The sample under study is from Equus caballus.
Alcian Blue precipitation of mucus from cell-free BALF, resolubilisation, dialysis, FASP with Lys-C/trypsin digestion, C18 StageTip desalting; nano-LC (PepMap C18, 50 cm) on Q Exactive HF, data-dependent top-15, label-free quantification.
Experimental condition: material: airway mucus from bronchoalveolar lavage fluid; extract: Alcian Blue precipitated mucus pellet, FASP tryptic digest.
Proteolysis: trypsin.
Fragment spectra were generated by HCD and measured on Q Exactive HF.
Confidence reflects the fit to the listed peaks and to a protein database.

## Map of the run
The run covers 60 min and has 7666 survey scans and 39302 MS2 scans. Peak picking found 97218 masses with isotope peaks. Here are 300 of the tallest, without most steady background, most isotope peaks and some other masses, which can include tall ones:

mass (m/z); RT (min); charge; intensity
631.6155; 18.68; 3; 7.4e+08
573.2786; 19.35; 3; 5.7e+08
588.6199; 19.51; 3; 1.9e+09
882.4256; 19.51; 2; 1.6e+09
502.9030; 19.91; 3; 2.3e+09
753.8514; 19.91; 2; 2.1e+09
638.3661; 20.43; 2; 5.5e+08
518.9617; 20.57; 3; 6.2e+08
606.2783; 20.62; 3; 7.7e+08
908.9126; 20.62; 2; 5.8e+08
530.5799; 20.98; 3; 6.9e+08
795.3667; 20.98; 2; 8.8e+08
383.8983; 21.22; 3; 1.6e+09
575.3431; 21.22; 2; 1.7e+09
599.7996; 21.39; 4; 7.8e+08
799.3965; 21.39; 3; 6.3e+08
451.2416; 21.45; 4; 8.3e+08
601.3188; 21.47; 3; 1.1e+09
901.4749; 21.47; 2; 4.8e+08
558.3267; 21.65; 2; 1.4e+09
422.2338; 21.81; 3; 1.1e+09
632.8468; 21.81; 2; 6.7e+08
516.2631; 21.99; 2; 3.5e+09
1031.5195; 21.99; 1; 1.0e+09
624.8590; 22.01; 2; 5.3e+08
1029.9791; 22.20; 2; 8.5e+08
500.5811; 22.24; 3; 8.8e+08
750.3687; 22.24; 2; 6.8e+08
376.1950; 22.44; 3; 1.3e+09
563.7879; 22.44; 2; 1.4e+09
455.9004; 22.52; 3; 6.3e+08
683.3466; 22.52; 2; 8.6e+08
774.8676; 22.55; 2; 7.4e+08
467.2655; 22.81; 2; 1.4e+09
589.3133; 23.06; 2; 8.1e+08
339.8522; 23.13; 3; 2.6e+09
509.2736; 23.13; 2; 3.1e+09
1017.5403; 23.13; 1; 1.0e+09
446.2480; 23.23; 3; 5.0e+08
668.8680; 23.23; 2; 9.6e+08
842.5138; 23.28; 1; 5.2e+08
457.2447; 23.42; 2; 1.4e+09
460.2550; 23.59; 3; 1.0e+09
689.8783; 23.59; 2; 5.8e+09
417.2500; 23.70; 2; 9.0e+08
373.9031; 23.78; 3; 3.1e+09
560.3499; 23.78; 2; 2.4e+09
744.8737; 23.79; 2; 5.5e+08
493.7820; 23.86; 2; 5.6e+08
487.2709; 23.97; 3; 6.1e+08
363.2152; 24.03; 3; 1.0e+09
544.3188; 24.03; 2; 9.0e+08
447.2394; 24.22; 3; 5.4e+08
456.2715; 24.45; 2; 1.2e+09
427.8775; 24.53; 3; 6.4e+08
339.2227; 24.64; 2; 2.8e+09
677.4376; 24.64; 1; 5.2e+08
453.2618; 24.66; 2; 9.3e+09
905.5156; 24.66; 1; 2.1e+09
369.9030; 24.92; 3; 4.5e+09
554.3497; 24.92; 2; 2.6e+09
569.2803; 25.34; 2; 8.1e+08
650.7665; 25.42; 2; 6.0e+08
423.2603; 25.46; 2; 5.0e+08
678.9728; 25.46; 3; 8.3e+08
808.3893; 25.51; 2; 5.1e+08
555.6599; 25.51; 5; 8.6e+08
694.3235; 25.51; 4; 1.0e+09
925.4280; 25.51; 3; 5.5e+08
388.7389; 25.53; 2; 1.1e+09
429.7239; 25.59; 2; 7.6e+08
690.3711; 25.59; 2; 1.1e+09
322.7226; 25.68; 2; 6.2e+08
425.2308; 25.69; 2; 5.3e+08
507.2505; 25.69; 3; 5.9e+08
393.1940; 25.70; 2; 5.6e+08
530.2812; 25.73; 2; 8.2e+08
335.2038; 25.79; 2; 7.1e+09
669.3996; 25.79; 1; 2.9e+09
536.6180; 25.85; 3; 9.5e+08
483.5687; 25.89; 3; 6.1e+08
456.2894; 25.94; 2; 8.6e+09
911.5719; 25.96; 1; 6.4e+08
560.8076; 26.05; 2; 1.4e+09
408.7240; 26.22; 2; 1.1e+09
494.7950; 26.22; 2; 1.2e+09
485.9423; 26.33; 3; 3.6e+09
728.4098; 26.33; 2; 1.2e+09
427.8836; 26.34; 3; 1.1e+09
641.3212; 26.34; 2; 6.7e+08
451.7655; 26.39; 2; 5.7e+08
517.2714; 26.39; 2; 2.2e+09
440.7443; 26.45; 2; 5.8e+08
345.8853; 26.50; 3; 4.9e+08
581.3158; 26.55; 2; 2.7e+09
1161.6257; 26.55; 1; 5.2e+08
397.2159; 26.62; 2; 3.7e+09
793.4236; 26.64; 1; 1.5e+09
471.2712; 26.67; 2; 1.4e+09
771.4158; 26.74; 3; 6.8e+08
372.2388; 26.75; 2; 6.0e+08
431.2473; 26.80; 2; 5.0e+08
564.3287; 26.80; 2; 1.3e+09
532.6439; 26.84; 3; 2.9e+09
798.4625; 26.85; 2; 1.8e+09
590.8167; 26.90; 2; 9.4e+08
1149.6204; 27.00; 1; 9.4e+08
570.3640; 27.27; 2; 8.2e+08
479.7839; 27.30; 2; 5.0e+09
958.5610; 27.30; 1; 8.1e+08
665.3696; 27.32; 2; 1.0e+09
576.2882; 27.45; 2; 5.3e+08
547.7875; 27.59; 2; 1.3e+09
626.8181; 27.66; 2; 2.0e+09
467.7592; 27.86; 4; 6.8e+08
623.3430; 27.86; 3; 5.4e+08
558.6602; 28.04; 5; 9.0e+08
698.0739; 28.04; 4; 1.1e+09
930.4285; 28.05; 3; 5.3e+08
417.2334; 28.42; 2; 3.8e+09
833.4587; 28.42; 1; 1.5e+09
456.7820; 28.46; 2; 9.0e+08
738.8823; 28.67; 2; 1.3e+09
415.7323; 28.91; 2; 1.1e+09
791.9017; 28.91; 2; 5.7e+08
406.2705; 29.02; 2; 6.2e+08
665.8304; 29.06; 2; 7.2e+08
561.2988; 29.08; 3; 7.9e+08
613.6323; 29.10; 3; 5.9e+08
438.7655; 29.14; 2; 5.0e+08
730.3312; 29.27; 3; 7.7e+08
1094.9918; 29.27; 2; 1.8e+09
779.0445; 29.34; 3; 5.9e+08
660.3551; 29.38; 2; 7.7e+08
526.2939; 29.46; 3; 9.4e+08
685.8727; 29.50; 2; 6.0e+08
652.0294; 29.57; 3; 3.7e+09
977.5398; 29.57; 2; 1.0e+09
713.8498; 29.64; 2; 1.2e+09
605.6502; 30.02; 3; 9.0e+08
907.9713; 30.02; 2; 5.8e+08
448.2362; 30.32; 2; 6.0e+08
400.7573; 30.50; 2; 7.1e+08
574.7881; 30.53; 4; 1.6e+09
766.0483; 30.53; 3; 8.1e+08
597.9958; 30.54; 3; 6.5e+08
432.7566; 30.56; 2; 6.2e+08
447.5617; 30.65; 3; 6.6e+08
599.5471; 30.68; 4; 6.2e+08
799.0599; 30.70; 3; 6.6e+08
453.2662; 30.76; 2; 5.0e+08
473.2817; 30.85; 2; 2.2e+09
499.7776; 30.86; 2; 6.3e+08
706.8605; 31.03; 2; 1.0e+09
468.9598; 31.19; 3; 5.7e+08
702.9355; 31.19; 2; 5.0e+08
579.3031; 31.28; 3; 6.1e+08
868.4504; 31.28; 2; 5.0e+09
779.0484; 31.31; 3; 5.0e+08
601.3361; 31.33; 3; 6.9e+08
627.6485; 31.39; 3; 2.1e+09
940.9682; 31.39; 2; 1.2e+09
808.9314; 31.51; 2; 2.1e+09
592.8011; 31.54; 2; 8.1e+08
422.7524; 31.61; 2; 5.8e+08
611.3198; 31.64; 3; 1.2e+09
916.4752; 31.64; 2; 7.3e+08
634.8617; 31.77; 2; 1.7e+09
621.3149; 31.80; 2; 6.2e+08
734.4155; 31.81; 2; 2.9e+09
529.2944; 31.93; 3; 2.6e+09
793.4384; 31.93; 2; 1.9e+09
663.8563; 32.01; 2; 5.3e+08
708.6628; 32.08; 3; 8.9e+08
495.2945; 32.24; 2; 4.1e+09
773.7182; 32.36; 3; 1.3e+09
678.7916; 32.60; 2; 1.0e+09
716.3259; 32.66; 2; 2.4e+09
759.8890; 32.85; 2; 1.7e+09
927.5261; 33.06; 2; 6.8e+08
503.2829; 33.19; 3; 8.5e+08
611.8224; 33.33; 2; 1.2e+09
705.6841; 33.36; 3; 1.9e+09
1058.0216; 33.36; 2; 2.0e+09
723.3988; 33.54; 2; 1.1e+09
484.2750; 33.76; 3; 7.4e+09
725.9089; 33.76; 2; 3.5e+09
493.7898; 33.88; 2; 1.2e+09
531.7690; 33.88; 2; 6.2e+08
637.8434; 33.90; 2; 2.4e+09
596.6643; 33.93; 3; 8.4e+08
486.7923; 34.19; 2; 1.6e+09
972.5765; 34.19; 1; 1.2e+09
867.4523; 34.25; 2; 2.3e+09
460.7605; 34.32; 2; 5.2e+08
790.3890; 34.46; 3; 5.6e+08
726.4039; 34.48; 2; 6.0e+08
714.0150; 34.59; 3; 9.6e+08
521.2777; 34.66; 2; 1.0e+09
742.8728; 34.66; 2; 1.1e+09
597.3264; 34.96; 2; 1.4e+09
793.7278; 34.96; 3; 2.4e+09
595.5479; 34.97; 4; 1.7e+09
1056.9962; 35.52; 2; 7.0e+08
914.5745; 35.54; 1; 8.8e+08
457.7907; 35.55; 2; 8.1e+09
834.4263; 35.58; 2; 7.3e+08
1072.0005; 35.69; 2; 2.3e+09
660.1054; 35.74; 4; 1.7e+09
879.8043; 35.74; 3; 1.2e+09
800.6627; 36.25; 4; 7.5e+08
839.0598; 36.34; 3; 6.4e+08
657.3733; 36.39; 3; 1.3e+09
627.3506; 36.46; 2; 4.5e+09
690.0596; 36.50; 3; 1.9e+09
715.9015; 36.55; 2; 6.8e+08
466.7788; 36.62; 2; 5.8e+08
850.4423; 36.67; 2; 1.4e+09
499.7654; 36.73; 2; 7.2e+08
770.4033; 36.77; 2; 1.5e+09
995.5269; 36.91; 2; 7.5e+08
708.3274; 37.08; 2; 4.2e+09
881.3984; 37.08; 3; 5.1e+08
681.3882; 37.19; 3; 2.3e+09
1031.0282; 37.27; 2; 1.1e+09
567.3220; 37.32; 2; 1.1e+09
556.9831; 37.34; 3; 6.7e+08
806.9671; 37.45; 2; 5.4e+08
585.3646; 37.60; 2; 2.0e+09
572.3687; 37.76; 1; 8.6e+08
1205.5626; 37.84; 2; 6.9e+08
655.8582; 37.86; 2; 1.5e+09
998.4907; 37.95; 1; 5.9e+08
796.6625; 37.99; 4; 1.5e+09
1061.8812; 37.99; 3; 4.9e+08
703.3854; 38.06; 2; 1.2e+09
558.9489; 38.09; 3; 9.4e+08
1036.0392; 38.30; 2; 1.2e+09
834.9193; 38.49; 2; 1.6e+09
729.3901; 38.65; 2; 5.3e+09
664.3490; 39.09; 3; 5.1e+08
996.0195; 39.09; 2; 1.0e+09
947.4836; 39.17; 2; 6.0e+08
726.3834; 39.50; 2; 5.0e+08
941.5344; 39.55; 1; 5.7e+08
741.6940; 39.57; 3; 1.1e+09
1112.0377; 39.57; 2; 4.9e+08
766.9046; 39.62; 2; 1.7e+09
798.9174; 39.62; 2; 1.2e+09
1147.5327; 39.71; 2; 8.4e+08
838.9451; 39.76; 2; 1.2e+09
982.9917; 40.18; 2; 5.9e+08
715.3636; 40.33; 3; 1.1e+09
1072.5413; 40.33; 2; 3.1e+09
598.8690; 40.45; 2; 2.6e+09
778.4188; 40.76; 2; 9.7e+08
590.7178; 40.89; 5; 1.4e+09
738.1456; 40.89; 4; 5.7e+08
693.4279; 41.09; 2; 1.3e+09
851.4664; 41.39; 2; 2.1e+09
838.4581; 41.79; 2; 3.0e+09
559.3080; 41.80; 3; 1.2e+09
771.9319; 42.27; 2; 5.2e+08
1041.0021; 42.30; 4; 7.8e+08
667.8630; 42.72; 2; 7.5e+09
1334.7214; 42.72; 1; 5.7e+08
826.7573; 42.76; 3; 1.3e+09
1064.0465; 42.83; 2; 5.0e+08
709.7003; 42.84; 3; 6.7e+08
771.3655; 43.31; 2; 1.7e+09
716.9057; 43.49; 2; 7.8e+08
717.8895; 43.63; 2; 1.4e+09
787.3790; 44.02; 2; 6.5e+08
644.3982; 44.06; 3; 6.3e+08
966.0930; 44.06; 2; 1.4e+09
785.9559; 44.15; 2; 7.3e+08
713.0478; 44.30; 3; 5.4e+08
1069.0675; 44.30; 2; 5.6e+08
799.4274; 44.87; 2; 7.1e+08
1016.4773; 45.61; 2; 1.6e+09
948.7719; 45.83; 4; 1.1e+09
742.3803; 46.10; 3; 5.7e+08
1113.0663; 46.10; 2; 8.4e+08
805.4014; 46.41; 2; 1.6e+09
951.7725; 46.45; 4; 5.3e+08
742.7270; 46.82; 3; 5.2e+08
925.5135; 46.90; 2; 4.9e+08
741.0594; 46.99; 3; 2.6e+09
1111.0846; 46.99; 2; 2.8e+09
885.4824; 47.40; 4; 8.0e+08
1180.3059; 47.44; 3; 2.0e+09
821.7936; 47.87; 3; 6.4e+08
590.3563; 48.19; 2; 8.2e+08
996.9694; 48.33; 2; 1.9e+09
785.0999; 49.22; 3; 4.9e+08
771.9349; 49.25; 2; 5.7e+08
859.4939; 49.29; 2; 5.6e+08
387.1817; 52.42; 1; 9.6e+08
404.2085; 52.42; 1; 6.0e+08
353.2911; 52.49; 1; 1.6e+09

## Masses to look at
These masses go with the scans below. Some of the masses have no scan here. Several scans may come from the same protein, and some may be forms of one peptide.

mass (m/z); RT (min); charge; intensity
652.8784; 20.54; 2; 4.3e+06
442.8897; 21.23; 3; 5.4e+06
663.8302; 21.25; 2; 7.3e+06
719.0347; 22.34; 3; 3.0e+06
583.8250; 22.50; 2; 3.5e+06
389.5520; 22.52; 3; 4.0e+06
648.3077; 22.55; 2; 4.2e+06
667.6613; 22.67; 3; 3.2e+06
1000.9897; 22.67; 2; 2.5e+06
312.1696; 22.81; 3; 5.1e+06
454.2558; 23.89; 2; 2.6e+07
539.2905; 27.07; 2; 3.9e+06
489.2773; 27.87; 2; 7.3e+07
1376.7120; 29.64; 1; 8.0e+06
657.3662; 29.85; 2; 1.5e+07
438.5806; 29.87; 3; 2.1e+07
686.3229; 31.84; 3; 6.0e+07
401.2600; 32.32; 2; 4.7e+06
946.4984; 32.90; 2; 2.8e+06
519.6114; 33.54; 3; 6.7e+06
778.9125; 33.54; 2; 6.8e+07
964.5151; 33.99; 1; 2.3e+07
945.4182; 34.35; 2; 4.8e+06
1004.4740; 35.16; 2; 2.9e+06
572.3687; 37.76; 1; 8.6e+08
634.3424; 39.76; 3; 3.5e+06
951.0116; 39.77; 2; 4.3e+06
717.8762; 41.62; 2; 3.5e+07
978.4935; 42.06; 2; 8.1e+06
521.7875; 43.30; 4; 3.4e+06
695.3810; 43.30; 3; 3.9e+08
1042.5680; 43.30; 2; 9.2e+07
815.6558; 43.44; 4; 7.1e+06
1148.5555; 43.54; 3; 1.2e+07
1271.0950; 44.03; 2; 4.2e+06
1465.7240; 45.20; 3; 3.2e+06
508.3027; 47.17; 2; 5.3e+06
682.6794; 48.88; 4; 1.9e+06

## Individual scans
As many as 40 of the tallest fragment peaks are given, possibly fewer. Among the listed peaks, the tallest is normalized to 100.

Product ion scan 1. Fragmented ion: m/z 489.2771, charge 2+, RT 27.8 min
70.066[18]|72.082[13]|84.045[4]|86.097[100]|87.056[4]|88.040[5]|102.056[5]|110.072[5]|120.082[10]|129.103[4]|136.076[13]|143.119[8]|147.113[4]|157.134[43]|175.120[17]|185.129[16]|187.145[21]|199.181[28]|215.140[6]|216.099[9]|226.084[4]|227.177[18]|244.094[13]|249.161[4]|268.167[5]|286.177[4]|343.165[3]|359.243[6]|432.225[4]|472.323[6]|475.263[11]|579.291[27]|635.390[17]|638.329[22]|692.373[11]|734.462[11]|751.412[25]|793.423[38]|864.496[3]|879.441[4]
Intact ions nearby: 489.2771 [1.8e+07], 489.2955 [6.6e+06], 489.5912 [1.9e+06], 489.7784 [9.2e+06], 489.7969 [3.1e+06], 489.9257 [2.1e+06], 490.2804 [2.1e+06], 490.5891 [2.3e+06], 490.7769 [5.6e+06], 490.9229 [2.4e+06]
Suggested sequence: AITIFQER
Probability correct: 85%
From: Glyceraldehyde-3-phosphate dehydrogenase (GAPDH, F6YV40)
Interpreted peaks:
86.10 immonium L/I
157.13 a2
793.42 y6
579.29 y4
187.15 internal IT-CO
175.12 y1
185.13 b2
692.37 y5
120.08 immonium F
215.14 internal IT
102.06 immonium E
268.17 b3-H2O
84.05 immonium E-H2O
286.18 b3
432.23 y3

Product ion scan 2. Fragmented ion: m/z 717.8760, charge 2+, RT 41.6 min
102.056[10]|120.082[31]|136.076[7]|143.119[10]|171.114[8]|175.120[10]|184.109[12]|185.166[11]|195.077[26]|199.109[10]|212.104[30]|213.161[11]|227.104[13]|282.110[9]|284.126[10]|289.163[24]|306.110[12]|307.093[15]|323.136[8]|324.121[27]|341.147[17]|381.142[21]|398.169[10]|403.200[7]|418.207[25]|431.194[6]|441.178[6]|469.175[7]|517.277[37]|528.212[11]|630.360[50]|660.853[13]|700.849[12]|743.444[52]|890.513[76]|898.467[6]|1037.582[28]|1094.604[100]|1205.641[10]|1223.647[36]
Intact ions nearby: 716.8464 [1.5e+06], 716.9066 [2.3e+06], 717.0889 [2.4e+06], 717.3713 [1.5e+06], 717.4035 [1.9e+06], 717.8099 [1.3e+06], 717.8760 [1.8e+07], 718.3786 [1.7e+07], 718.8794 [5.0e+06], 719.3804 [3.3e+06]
Suggested sequence: NPEGFFLLVEGGR
Probability correct: 99%
From: Alkaline phosphatase (ALPL, A0A3Q2GYF5)
Interpreted peaks:
1094.60 y10
890.51 y8
743.44 y7
630.36 y6
517.28 y5
1223.65 y11
120.08 immonium F
212.10 b2
1037.58 y9
324.12 b3-NH3
195.08 b2-NH3
418.21 y4
289.16 y3
381.14 b4-NH3
341.15 b3
660.85 y12 2+
227.10 internal PE
184.11 a2
185.17 internal LV-CO
528.21 b5-NH3
213.16 internal LV
175.12 y1
284.13 internal PEG
199.11 internal PE-CO
398.17 b4
102.06 immonium E
1205.64 y11-H2O
323.14 b3-H2O
431.19 internal PEGF

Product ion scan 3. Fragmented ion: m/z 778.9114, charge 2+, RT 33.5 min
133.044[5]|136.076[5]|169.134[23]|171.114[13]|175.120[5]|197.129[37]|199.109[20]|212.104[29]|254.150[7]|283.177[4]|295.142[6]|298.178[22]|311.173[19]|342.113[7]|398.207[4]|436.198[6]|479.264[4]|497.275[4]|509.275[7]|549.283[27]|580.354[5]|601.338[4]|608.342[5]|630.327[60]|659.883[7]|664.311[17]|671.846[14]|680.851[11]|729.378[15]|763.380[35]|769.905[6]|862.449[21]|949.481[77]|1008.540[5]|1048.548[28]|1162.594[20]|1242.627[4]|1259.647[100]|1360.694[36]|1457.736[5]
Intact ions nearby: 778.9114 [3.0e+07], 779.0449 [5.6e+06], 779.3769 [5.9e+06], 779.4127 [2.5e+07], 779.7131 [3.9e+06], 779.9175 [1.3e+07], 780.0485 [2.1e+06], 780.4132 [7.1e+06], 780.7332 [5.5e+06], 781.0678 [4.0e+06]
Suggested sequence: VPTPNVSVVDLTC(cam)R
Probability correct: 99%
From: Glyceraldehyde-3-phosphate dehydrogenase (GAPDH, F6YV40)
Interpreted peaks:
1259.65 y11
949.48 y8
630.33 y11 2+
197.13 b2
1360.69 y12
763.38 y6
212.10 internal PN
1048.55 y9
549.28 y4
169.13 a2
298.18 b3
862.45 y7
199.11 internal PT
1162.59 y10
311.17 internal PNV
664.31 y5
729.38 y13 2+
671.85 y12-H2O 2+
171.11 internal PT-CO
680.85 y12 2+
509.28 b5
436.20 y3
769.91 prec-H2O 2+
175.12 y1
1457.74 y13
133.04 immonium C(cam)
1008.54 b10
608.34 b6
497.28 internal PNVSV
398.21 internal PNVS
1242.63 y11-NH3

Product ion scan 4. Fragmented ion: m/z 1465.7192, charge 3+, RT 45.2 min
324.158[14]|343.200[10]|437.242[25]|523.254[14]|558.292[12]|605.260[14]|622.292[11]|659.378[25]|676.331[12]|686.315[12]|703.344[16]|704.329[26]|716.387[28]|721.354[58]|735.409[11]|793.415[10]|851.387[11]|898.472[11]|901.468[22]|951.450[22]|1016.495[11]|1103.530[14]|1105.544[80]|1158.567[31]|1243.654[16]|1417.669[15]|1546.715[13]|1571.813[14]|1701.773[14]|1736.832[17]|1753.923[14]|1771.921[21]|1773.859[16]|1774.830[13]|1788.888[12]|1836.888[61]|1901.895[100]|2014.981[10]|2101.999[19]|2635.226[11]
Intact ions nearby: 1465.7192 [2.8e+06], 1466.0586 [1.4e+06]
Suggested sequence: unassigned

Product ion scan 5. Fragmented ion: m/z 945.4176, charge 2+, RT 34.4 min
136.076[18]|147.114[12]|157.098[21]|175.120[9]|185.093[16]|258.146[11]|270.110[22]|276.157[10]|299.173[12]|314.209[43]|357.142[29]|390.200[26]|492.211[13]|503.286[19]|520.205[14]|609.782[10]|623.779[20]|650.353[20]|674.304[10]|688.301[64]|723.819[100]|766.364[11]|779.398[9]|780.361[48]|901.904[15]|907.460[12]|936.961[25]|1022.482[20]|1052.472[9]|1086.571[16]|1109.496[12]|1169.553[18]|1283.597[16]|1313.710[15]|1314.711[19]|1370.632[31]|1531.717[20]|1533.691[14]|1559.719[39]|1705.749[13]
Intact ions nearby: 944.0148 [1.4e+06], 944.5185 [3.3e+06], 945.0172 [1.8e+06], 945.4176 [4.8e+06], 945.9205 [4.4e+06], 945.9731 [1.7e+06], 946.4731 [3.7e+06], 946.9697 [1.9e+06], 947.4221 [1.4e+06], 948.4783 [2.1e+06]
Suggested sequence: SPGDYSNFDQEFLNEK
Probability correct: 99%
From: protein kinase C (PRKCD, A0A9L0SNH0)
Interpreted peaks:
1370.63 y11
357.14 b4
390.20 y3
270.11 internal PGD
157.10 a2
650.35 y5
1022.48 y8
503.29 y4
136.08 immonium Y
1169.55 y9
1283.60 y10
185.09 b2
901.90 y15 2+
520.21 b5
1533.69 y12
492.21 a5
1705.75 y14
907.46 y7
147.11 y1
258.15 y2-H2O
276.16 y2
779.40 y6

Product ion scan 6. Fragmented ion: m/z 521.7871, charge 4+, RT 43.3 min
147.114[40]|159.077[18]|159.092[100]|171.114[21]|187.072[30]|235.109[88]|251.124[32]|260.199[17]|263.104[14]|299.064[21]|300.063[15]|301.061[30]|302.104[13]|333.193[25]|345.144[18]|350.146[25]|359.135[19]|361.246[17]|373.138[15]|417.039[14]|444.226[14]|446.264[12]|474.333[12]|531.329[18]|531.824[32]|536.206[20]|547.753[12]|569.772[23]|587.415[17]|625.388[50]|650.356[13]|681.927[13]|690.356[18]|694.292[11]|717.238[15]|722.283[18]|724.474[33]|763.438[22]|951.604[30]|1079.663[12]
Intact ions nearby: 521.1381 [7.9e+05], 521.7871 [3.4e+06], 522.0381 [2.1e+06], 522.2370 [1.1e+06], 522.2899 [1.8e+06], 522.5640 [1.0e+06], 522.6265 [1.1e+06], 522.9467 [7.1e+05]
Suggested sequence: ADGEYWLGLQNLHLLTLK
Probability correct: 99%
From: Microfibril-associated glycoprotein 4 (MFAP4, A0A3Q2HNH0)
Interpreted peaks:
159.09 immonium W
625.39 y11 2+
147.11 y1
724.47 y6
531.82 y9-NH3 2+
951.60 y8
187.07 b2
171.11 internal LG
536.21 b5
531.33 y9-H2O 2+
345.14 a4
722.28 b6
159.08 a2
361.25 y3
260.20 y2
587.42 y5
373.14 b4
681.93 y12 2+
474.33 y4
1079.66 y9
694.29 a6

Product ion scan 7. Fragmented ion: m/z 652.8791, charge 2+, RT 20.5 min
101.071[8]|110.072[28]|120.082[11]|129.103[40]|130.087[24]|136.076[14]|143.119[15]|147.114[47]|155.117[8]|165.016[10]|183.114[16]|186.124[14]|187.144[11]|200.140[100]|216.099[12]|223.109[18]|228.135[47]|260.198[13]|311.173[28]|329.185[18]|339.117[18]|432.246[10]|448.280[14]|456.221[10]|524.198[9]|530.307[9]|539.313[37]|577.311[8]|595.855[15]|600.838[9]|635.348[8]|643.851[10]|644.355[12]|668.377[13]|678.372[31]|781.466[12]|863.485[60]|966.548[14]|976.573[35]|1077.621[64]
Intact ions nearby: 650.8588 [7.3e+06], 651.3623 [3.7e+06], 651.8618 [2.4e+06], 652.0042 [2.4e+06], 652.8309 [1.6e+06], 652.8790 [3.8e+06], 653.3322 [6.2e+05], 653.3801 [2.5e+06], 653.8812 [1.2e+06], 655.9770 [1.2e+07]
Suggested sequence: NLTIK(cam)TESTLK
Probability correct: 75%
From: Fatty acid binding protein 5 (FABP5, A0A5F5PY53), if the peptide is right
Interpreted peaks:
200.14 a2
1077.62 y9
863.49 y7
228.14 b2
147.11 y1
129.10 y1-H2O
539.31 y9 2+
976.57 y8
678.37 y6
311.17 b3-H2O
130.09 y1-NH3
329.19 b3
595.86 y10 2+
448.28 y4
260.20 y2
644.36 prec-NH3 2+
432.25 y7 2+
530.31 y9-H2O 2+

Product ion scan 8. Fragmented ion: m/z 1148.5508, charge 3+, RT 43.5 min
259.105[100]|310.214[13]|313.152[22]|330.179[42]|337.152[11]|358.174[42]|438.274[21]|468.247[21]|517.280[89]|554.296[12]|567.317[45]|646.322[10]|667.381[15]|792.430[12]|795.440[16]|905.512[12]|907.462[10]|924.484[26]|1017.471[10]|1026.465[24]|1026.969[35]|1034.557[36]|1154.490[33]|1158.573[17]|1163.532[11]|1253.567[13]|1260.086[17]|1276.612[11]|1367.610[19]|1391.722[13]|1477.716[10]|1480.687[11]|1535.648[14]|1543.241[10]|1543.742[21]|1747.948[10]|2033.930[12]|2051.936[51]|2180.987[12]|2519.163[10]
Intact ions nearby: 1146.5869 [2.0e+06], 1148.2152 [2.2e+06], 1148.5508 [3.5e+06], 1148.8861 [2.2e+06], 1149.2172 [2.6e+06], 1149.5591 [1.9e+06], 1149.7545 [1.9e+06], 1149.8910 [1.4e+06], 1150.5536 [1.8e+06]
Suggested sequence: KADYQVVDDEIEANLEEINVSEDDIEDGFK selected as M+2
Probability correct: 55%
Other possibilities: KADYQVVDDEIEAN(deam)LEEINVSEDDIEDGFK selected as M+1 (prob. 5%)
From: Calpain-2 catalytic subunit (CAPN2, F6PGW8), if the peptide is right
Interpreted peaks, assuming the first:
1154.49 y10
1367.61 y12
1253.57 y11
1276.61 b11
1163.53 b10
1480.69 y13
1017.47 b9-NH3

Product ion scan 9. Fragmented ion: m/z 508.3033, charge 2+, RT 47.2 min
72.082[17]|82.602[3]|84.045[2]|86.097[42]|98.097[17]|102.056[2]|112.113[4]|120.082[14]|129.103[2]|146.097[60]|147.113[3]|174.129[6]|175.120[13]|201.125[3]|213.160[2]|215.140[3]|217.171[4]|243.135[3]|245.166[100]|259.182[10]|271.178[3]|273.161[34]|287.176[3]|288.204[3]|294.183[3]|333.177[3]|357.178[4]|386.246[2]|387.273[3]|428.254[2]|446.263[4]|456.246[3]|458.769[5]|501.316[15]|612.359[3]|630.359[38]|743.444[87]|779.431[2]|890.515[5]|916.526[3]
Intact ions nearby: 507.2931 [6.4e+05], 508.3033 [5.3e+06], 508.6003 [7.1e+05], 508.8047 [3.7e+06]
Suggested sequence: unassigned

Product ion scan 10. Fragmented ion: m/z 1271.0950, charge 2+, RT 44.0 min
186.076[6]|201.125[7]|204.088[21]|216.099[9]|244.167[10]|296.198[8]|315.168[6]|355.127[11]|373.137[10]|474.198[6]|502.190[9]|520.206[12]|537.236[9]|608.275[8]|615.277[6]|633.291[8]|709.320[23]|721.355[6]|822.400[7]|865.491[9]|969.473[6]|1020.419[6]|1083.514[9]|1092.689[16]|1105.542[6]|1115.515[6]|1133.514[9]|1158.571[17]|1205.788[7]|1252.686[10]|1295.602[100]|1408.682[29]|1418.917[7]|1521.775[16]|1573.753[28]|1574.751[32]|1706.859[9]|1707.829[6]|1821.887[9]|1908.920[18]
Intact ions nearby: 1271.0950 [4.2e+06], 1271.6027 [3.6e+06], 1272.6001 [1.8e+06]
Suggested sequence: EDQFLSDGQLLPDNFITAC(cam)TEK
Probability correct: 90%
From: S-formylglutathione hydrolase (ESD, F6XS05)
Interpreted peaks:
1295.60 y11
1408.68 y12
709.32 y6
1908.92 y17
1521.78 y13
520.21 b4
355.13 b3-H2O
373.14 b3
1706.86 y15
1133.51 b10
537.24 y4
1083.51 y9
502.19 b4-H2O
1821.89 y16
608.28 y5
633.29 b5
822.40 y7
201.13 internal LS
1020.42 b9
969.47 y8
474.20 internal PDNF
615.28 b5-H2O
1115.52 b10-H2O

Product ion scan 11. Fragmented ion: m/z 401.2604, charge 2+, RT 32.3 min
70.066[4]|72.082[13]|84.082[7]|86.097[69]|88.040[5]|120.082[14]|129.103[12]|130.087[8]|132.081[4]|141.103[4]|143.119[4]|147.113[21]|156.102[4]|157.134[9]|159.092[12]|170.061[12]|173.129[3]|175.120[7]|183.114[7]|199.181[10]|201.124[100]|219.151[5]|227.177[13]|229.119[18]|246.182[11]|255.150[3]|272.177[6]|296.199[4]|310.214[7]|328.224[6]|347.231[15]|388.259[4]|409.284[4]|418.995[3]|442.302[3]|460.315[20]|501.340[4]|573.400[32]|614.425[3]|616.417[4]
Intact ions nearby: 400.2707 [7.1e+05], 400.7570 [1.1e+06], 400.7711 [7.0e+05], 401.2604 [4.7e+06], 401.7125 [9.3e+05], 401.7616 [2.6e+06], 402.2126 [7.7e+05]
Suggested sequence: DLLLTVK
Probability correct: 90%
From: Fibulin-1 (FBLN1, A0A5F5PHD4)
Interpreted peaks:
201.12 a2
86.10 immonium L/I
573.40 y5
147.11 y1
460.32 y4
229.12 b2
347.23 y3
72.08 immonium V
227.18 internal LL
129.10 y1-H2O
246.18 y2
199.18 internal LL-CO
130.09 y1-NH3
84.08 immonium K-NH3
310.21 internal LLT-H2O
328.22 internal LLT
88.04 a1
442.30 y4-H2O

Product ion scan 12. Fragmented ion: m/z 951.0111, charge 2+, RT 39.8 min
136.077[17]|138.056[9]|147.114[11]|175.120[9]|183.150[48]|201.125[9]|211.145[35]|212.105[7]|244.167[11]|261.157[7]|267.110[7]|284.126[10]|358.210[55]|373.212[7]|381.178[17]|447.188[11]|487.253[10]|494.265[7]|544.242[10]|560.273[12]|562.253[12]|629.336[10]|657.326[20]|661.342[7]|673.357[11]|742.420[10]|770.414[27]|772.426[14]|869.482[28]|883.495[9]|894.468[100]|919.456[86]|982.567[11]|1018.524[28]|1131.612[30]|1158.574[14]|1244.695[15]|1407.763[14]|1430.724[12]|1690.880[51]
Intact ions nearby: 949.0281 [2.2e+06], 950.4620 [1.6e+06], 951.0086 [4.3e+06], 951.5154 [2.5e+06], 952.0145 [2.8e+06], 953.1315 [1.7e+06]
Suggested sequence: LPPGEYIIVPSTFEPNK
Probability correct: 99%
From: Calpain-2 catalytic subunit (CAPN2, F6PGW8)
Interpreted peaks:
894.47 y16 2+
919.46 y8
358.21 y3
1690.88 y15
183.15 a2
211.15 b2
1131.61 y10
1018.52 y9
770.41 b7
657.33 b6
136.08 immonium Y
381.18 internal PPGE
1244.70 y11
1407.76 y12
560.27 internal PGEYI
562.25 internal PSTFE
147.11 y1
673.36 internal PGEYII
982.57 b9
447.19 internal PGEY
544.24 internal PPGEY
487.25 y4
629.34 a6
742.42 a7
284.13 internal PGE
883.50 b8
212.11 internal PN
494.27 b5
261.16 y2

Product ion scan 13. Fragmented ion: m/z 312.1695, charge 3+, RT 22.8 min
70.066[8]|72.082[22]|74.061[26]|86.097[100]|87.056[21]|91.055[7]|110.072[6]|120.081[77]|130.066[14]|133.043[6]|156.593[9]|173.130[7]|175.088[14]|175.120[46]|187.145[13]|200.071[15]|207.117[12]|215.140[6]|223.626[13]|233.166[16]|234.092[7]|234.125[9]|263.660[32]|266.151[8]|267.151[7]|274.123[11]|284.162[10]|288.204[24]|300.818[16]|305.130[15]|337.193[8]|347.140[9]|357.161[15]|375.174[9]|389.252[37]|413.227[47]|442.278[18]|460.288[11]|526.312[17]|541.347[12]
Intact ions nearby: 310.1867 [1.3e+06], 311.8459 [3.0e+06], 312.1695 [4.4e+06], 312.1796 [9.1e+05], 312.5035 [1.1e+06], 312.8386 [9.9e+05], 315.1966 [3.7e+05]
Suggested sequence: NFFLTHR
Probability correct: 98%
From: Calpain-2 catalytic subunit (CAPN2, F6PGW8)
Interpreted peaks:
86.10 immonium L/I
120.08 immonium F
413.23 y3
175.12 y1
263.66 y4 2+
74.06 immonium T
87.06 a1
526.31 y4
187.15 internal LT-CO
207.12 y3 2+
234.13 a2
156.59 y2 2+
337.19 y5 2+
110.07 immonium H
215.14 internal LT

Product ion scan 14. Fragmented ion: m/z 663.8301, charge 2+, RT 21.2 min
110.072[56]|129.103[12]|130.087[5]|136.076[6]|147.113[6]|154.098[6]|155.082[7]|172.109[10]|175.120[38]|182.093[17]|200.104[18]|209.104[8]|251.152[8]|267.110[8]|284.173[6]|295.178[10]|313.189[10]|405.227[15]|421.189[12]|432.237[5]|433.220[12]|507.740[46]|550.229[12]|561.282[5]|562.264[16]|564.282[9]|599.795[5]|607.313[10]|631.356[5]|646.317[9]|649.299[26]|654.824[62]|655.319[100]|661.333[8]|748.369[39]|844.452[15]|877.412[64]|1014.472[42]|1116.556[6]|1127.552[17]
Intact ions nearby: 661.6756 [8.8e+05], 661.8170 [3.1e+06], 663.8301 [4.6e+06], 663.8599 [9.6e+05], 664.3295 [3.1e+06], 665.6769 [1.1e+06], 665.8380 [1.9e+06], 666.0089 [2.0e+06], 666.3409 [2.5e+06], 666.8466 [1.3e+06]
Suggested sequence: QALHEVVEMDR
Probability correct: 99%
From: Alkaline phosphatase (ALPL, A0A3Q2GYF5)
Interpreted peaks:
655.32 prec-NH3 2+
877.41 y7
654.82 prec-H2O 2+
110.07 immonium H
507.74 y8 2+
1014.47 y8
748.37 y6
175.12 y1
649.30 y5
200.10 b2
1127.55 y9
182.09 b2-H2O
562.26 b5-NH3
433.22 b4-NH3
550.23 y4
421.19 y3
313.19 b3
172.11 a2
295.18 b3-H2O
564.28 y9 2+
267.11 internal HE
661.33 b6-NH3
251.15 internal LH
599.80 y10 2+
432.24 b4-H2O
561.28 b5-H2O

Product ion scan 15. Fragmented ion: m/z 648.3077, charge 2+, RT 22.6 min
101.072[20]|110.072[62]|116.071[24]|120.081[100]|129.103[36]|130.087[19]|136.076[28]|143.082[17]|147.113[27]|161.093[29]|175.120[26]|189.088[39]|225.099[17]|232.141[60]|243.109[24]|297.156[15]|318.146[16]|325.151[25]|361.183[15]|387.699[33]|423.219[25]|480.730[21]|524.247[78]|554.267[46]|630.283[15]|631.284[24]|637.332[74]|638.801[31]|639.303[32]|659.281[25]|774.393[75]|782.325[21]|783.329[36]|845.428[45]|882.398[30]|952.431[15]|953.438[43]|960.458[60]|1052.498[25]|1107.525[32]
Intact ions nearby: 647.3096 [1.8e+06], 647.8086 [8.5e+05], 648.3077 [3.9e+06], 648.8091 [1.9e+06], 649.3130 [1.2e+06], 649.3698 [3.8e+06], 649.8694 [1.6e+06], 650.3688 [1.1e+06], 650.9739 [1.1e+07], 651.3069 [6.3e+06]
Suggested sequence: STFDAHIYEGR
Probability correct: 99%
From: protein kinase C (PRKCD, A0A9L0SNH0)
Interpreted peaks:
120.08 immonium F
524.25 y4
774.39 y6
637.33 y5
110.07 immonium H
232.14 y2
960.46 y8
554.27 y9 2+
845.43 y7
189.09 b2
387.70 y6 2+
639.30 prec-H2O 2+
1107.53 y9
161.09 a2
136.08 immonium Y
175.12 y1
423.22 y7 2+
659.28 b6
631.28 a6
480.73 y8 2+
318.15 b3-H2O
361.18 y3

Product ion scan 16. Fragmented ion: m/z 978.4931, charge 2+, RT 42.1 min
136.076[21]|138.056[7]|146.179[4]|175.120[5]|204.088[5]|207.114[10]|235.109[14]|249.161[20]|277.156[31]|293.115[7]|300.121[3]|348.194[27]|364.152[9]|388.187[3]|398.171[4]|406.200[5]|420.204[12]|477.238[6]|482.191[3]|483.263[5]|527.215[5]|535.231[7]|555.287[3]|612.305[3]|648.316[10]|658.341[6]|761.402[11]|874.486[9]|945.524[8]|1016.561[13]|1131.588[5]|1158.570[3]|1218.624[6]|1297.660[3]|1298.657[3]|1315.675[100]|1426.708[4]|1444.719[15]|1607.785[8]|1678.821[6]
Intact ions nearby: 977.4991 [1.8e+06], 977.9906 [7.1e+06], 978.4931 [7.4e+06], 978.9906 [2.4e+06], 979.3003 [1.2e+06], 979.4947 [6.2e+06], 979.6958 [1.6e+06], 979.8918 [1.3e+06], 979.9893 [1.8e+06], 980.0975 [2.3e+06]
Suggested sequence: LYAYEPSDAALLLDNMR selected as M+1
Probability correct: 99%
From: Anterior gradient 2, protein disulphide isomerase family member (AGR2, F6ZUT4)
Interpreted peaks:
1315.68 y12
277.16 b2
348.19 b3
136.08 immonium Y
249.16 a2
1444.72 y13
235.11 internal YA
1016.56 y9
420.20 y3
761.40 y6
207.11 internal YA-CO
648.32 y5
874.49 y7
364.15 internal AYE
945.52 y8
1607.79 y14
293.12 internal YE
535.23 y4
1678.82 y15
1218.62 y11
658.34 y12 2+
1131.59 y10
527.22 internal YAYE
175.12 y1
398.17 internal YAY
1426.71 y13-H2O
1298.66 y12-NH3
300.12 internal PSD
1297.66 y12-H2O

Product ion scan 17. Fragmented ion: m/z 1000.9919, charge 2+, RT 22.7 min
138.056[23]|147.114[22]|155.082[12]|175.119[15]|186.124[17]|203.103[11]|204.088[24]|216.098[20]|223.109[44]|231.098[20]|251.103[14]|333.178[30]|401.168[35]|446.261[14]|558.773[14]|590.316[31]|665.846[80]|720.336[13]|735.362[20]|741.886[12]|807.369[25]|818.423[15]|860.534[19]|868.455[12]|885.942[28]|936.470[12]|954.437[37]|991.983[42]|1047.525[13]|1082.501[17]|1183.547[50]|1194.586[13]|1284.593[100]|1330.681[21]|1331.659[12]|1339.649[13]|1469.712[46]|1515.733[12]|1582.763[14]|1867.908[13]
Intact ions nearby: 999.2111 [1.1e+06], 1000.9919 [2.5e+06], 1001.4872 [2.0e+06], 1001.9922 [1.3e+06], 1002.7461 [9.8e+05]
Suggested sequence: TESTLK(cam)TTQFSC(cam)NLGEK
Probability correct: 90%
From: Fatty acid binding protein 5 (FABP5, A0A5F5PY53)
Interpreted peaks:
1284.59 y11
1183.55 y10
1469.71 y12
991.98 prec-H2O 2+
954.44 y8
401.17 b4-H2O
333.18 y3
885.94 y15 2+
807.37 y7
147.11 y1
231.10 b2
735.36 y12 2+
1082.50 y9
818.42 b7
446.26 y4
1047.53 b9
720.34 y6
203.10 a2

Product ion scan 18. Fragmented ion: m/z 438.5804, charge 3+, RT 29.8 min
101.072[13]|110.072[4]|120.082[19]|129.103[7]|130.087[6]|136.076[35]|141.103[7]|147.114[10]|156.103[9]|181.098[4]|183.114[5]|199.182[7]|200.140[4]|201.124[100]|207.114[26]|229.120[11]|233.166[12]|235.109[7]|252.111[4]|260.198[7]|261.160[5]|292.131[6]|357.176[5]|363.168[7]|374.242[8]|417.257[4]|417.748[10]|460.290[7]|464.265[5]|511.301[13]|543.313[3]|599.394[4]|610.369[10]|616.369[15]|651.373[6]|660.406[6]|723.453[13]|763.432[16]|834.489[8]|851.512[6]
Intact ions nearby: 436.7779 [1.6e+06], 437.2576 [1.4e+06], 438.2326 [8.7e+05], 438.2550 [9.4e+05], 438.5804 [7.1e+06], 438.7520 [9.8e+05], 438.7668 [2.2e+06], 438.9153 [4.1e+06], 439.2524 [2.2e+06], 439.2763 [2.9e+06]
Suggested sequence: DIAYQLVHNIK
Probability correct: 99%
From: Alkaline phosphatase (ALPL, A0A3Q2GYF5)
Interpreted peaks:
201.12 a2
136.08 immonium Y
207.11 internal AY-CO
723.45 y6
101.07 immonium Q
511.30 y4
229.12 b2
147.11 y1
610.37 y5
417.75 y7-NH3 2+
374.24 y3
834.49 y7-NH3
235.11 internal AY
129.10 y1-H2O
260.20 y2
363.17 internal AYQ
851.51 y7
292.13 internal YQ
130.09 y1-NH3
464.27 internal LVHN
110.07 immonium H
252.11 internal HN
543.31 y9 2+

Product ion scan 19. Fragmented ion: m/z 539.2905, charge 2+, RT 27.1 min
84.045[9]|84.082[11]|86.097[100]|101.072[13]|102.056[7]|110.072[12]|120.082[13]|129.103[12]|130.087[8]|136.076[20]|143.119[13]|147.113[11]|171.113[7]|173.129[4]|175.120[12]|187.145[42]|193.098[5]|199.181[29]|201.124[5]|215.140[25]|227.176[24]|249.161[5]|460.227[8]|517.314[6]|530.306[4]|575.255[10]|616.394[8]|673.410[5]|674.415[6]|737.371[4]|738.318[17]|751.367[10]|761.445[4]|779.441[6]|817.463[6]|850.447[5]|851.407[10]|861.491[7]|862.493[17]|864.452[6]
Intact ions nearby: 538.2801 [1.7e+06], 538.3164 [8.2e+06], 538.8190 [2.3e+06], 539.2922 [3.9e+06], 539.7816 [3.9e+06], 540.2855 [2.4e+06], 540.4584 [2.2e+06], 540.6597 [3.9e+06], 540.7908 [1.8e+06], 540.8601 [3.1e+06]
Suggested sequence: LLIYN(deam)GNNR
Probability correct: 98%
From: Immmunoglobulin lambda light chain variable region (IGL, A0A0A1E6I7)
Interpreted peaks:
86.10 immonium L/I
199.18 a2
227.18 b2
136.08 immonium Y
738.32 y6
175.12 y1
851.41 y7
575.26 y5
460.23 y4

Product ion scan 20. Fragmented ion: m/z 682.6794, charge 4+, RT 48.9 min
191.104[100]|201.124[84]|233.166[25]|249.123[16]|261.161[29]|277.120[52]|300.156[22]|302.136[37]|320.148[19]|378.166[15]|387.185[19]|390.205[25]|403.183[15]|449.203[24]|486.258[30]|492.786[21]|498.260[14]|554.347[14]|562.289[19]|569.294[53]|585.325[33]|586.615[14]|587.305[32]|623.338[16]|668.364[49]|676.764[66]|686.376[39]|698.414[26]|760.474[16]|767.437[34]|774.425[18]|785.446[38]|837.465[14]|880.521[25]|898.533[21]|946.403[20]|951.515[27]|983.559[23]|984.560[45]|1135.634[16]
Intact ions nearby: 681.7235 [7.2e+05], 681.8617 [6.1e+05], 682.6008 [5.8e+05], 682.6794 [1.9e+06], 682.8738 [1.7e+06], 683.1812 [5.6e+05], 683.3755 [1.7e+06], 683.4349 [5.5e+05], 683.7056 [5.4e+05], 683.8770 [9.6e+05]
Suggested sequence: unassigned

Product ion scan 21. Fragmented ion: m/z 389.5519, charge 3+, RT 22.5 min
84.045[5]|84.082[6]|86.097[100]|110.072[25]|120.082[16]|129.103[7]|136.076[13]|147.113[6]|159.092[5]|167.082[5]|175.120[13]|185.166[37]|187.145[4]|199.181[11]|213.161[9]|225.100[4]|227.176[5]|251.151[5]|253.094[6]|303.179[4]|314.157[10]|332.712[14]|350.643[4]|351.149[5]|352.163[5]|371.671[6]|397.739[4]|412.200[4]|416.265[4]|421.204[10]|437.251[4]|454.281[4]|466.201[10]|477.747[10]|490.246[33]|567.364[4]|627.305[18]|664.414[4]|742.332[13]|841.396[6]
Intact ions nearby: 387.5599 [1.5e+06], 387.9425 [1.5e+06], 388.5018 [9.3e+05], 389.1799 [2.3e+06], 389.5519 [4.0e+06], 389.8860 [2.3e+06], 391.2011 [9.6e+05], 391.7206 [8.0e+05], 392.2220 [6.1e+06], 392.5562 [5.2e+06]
Suggested sequence: VLIVDHPSMR
Probability correct: 99%
From: Syntaxin binding protein 2 (STXBP2, F7AZ73)
Interpreted peaks:
86.10 immonium L/I
185.17 a2
490.25 y4
110.07 immonium H
627.31 y5
175.12 y1
742.33 y6
199.18 internal LI-CO
421.20 y7 2+
477.75 y8 2+
314.16 y5 2+
213.16 b2
841.40 y7
371.67 y6 2+
253.09 internal DH
227.18 internal LI
352.16 internal VDH
225.10 internal DH-CO
412.20 y7-H2O 2+

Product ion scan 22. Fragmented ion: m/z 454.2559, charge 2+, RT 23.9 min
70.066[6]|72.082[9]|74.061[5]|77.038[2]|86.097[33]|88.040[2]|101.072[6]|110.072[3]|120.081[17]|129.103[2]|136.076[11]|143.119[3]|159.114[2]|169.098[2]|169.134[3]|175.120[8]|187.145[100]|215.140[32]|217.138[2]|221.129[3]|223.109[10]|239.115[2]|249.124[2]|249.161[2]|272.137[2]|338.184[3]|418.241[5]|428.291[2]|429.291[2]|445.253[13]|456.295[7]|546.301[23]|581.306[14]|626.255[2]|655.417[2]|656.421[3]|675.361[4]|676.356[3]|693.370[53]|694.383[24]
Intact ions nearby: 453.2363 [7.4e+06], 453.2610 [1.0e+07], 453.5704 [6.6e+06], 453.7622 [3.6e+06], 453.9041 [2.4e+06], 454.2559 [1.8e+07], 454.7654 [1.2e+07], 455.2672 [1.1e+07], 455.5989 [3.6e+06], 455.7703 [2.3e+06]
Suggested sequence: TLFKENR
Probability correct: 75%
From: Dynein axonemal heavy chain 10 (DNAH10, A0A3Q2H5S1), if the peptide is right
Interpreted peaks:
187.15 a2
693.37 y5
86.10 immonium L/I
215.14 b2
546.30 y4
120.08 immonium F
445.25 prec-H2O 2+
175.12 y1
74.06 a1
675.36 y5-H2O
338.18 y5-H2O 2+
272.14 y2-NH3

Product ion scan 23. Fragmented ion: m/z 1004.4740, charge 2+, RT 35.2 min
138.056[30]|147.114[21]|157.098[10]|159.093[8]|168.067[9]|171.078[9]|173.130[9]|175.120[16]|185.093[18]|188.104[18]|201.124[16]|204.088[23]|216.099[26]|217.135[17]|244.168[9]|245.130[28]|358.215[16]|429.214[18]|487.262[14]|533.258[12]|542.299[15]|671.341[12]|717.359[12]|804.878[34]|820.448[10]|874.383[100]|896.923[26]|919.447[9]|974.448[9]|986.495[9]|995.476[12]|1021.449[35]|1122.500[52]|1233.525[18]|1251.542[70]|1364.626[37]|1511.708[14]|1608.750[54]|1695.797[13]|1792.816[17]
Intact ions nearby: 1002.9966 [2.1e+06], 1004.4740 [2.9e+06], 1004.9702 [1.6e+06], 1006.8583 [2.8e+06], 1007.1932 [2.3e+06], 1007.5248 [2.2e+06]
Suggested sequence: NTPSPFIETFPEDDEAAK
Probability correct: 90%
From: Glutamate--cysteine ligase (GCLC, F6RB82)
Interpreted peaks:
874.38 y8
1251.54 y11
1608.75 y14
1122.50 y10
1364.63 y12
1021.45 y9
804.88 y14 2+
245.13 internal PF
216.10 b2
896.92 y16 2+
147.11 y1
1233.53 y11-H2O
429.21 internal PSPF
185.09 internal PS
188.10 a2
217.14 internal PF-CO
201.12 y2-NH3
358.22 internal PFI
542.30 internal PSPFI
1511.71 y13
1695.80 y15
671.34 internal PSPFIE
533.26 y5
157.10 internal PS-CO

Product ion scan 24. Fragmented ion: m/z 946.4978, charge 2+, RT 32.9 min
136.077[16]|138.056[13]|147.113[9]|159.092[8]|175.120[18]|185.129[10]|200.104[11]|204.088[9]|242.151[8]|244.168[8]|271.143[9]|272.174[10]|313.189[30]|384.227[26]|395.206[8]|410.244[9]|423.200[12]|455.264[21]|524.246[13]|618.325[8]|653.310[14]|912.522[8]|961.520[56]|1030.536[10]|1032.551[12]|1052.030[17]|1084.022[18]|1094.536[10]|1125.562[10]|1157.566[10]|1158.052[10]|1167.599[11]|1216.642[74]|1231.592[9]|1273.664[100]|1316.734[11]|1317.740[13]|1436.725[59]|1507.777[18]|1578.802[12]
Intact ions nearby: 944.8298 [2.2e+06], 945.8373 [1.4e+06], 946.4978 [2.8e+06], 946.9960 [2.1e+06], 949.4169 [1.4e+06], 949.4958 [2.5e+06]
Suggested sequence: ALQAAYGPSAPSMTSAVLR selected as M+1
Probability correct: 99%
From: Aldo-keto reductase family 7 like/pseudo (LOC100146563, F7B994)
Interpreted peaks:
1273.66 y13
1216.64 y12
1436.73 y14
961.52 y9
313.19 b3
384.23 b4
455.26 b5
175.12 y1
1507.78 y15
136.08 immonium Y
1578.80 y16
1032.55 y10
200.10 internal QA
185.13 b2
271.14 internal QAA
618.33 b6
242.15 internal LQ

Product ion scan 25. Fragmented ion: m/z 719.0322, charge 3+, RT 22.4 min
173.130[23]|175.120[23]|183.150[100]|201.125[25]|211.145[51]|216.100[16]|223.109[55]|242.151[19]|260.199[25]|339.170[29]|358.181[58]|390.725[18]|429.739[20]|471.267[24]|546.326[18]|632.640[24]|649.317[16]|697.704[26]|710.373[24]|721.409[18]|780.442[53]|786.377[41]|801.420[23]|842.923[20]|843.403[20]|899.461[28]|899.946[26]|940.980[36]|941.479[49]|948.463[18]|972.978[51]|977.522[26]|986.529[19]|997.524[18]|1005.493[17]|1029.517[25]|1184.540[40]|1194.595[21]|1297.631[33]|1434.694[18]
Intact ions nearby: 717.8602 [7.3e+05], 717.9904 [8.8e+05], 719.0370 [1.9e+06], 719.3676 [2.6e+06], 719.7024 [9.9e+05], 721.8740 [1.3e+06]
Suggested sequence: PLM(ox)IIHHLDEC(cam)PHSQALK
Probability correct: 99%
From: Anterior gradient 2, protein disulphide isomerase family member (AGR2, F6ZUT4)
Interpreted peaks:
183.15 a2
358.18 b3
780.44 y7
211.15 b2
972.98 y16 2+
941.48 y16-CH4SO 2+ 13C
786.38 y13 2+
1184.54 y10
940.98 y16-CH4SO 2+
1297.63 y11
899.46 y15 2+
697.70 prec-CH4SO 3+
260.20 y2
1029.52 y17 2+
471.27 b4
429.74 b7 2+
842.92 y14 2+
1434.69 y12
546.33 y5
390.73 y7 2+
997.52 y17-CH4SO 2+
948.46 b16 2+
721.41 b6
649.32 y11 2+
216.10 internal SQ

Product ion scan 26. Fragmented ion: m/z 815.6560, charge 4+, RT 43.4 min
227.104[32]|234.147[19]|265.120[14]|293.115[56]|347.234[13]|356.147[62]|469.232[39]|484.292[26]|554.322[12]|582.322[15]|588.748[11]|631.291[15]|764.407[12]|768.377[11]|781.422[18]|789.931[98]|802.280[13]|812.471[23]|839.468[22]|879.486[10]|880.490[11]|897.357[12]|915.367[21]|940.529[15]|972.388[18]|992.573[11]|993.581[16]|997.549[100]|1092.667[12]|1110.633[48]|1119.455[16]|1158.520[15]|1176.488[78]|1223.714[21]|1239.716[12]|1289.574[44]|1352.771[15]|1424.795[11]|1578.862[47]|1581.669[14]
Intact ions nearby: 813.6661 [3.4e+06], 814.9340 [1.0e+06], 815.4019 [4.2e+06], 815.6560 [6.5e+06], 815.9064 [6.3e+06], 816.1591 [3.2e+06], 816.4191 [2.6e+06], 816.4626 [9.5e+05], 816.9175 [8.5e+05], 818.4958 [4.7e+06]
Suggested sequence: MGEDMHTIGFGIYEVPEELLGQTNIHLSK selected as M+1
Probability correct: 99%
From: Calpain-2 catalytic subunit (CAPN2, F6PGW8)
Interpreted peaks:
997.55 y9
789.93 y14 2+
1176.49 b11
356.15 internal PEE
293.12 internal YE
1110.63 y10
1578.86 y14
1289.57 b12
469.23 internal PEEL
227.10 internal PE
484.29 y4
812.47 y7
839.47 y15 2+
1223.71 y11
915.37 b8
234.15 y2
781.42 y14-NH3 2+
972.39 b9
1119.46 b10
1352.77 y12
940.53 y8
265.12 internal YE-CO
1581.67 b14
347.23 y3
802.28 b7
897.36 b8-H2O
588.75 b11 2+

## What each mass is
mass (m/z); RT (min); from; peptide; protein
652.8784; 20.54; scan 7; NLTIK(cam)TESTLK (uncertain); FABP5, if the peptide is right
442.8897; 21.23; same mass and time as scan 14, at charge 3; QALHEVVEMDR; ALPL
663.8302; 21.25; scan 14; QALHEVVEMDR; ALPL
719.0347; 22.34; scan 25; PLM(ox)IIHHLDEC(cam)PHSQALK; AGR2
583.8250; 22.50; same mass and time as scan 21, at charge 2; VLIVDHPSMR; STXBP2
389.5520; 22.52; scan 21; VLIVDHPSMR; STXBP2
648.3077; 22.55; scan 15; STFDAHIYEGR; PRKCD
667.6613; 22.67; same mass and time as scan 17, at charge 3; TESTLK(cam)TTQFSC(cam)NLGEK; FABP5
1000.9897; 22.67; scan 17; TESTLK(cam)TTQFSC(cam)NLGEK; FABP5
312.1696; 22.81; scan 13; NFFLTHR; CAPN2
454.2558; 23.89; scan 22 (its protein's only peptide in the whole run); TLFKENR (uncertain); DNAH10, if the peptide is right (rests on one peptide)
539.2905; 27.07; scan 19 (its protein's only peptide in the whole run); LLIYN(deam)GNNR; IGL (rests on one peptide)
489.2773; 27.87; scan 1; AITIFQER; GAPDH
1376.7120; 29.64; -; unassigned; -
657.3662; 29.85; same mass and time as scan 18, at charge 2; DIAYQLVHNIK; ALPL
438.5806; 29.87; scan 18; DIAYQLVHNIK; ALPL
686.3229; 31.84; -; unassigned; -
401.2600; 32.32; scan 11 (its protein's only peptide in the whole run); DLLLTVK; FBLN1 (rests on one peptide)
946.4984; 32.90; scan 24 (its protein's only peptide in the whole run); ALQAAYGPSAPSMTSAVLR selected as M+1; Aldo-keto reductase family 7 like/pseudo (F7B994) (rests on one peptide)
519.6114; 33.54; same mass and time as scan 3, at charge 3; VPTPNVSVVDLTC(cam)R; GAPDH
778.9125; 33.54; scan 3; VPTPNVSVVDLTC(cam)R; GAPDH
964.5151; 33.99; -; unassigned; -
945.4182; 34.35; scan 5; SPGDYSNFDQEFLNEK; PRKCD
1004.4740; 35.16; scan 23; NTPSPFIETFPEDDEAAK; GCLC
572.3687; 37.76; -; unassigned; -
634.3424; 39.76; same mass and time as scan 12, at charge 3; LPPGEYIIVPSTFEPNK; CAPN2
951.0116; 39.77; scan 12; LPPGEYIIVPSTFEPNK; CAPN2
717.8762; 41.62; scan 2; NPEGFFLLVEGGR; ALPL
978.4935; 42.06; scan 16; LYAYEPSDAALLLDNMR selected as M+1; AGR2
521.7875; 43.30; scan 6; ADGEYWLGLQNLHLLTLK; MFAP4
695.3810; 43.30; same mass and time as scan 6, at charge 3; ADGEYWLGLQNLHLLTLK; MFAP4
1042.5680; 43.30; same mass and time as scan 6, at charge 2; ADGEYWLGLQNLHLLTLK; MFAP4
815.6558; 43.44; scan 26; MGEDMHTIGFGIYEVPEELLGQTNIHLSK selected as M+1; CAPN2
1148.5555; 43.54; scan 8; KADYQVVDDEIEANLEEINVSEDDIEDGFK selected as M+2 (uncertain); CAPN2, if the peptide is right
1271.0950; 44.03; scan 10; EDQFLSDGQLLPDNFITAC(cam)TEK; ESD
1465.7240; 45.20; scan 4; unassigned; -
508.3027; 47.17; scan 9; unassigned; -
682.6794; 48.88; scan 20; unassigned; -

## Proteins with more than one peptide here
- Scans 1 and 3: 2 peptides of Glyceraldehyde-3-phosphate dehydrogenase (GAPDH, F6YV40). These scans cover residues 102-109 and 264-277 of its 364 residues.
- Scans 2, 14 and 18: 3 peptides of Alkaline phosphatase (ALPL, A0A3Q2GYF5). These scans cover residues 288-298, 408-420 and 432-442 of its 609 residues.
- Scans 5 and 15: 2 peptides of protein kinase C (PRKCD, A0A9L0SNH0). These scans cover residues 57-67 and 653-668 of its 703 residues.
- Scans 12, 13 and 26: 3 peptides of Calpain-2 catalytic subunit (CAPN2, F6PGW8). These scans cover residues 422-457 and 477-493 of its 722 residues. Scan 8 may belong here too.
- Scans 16 and 25: 2 peptides of Anterior gradient 2, protein disulphide isomerase family member (AGR2, F6ZUT4). These scans cover residues 113-130 and 191-207 of its 217 residues.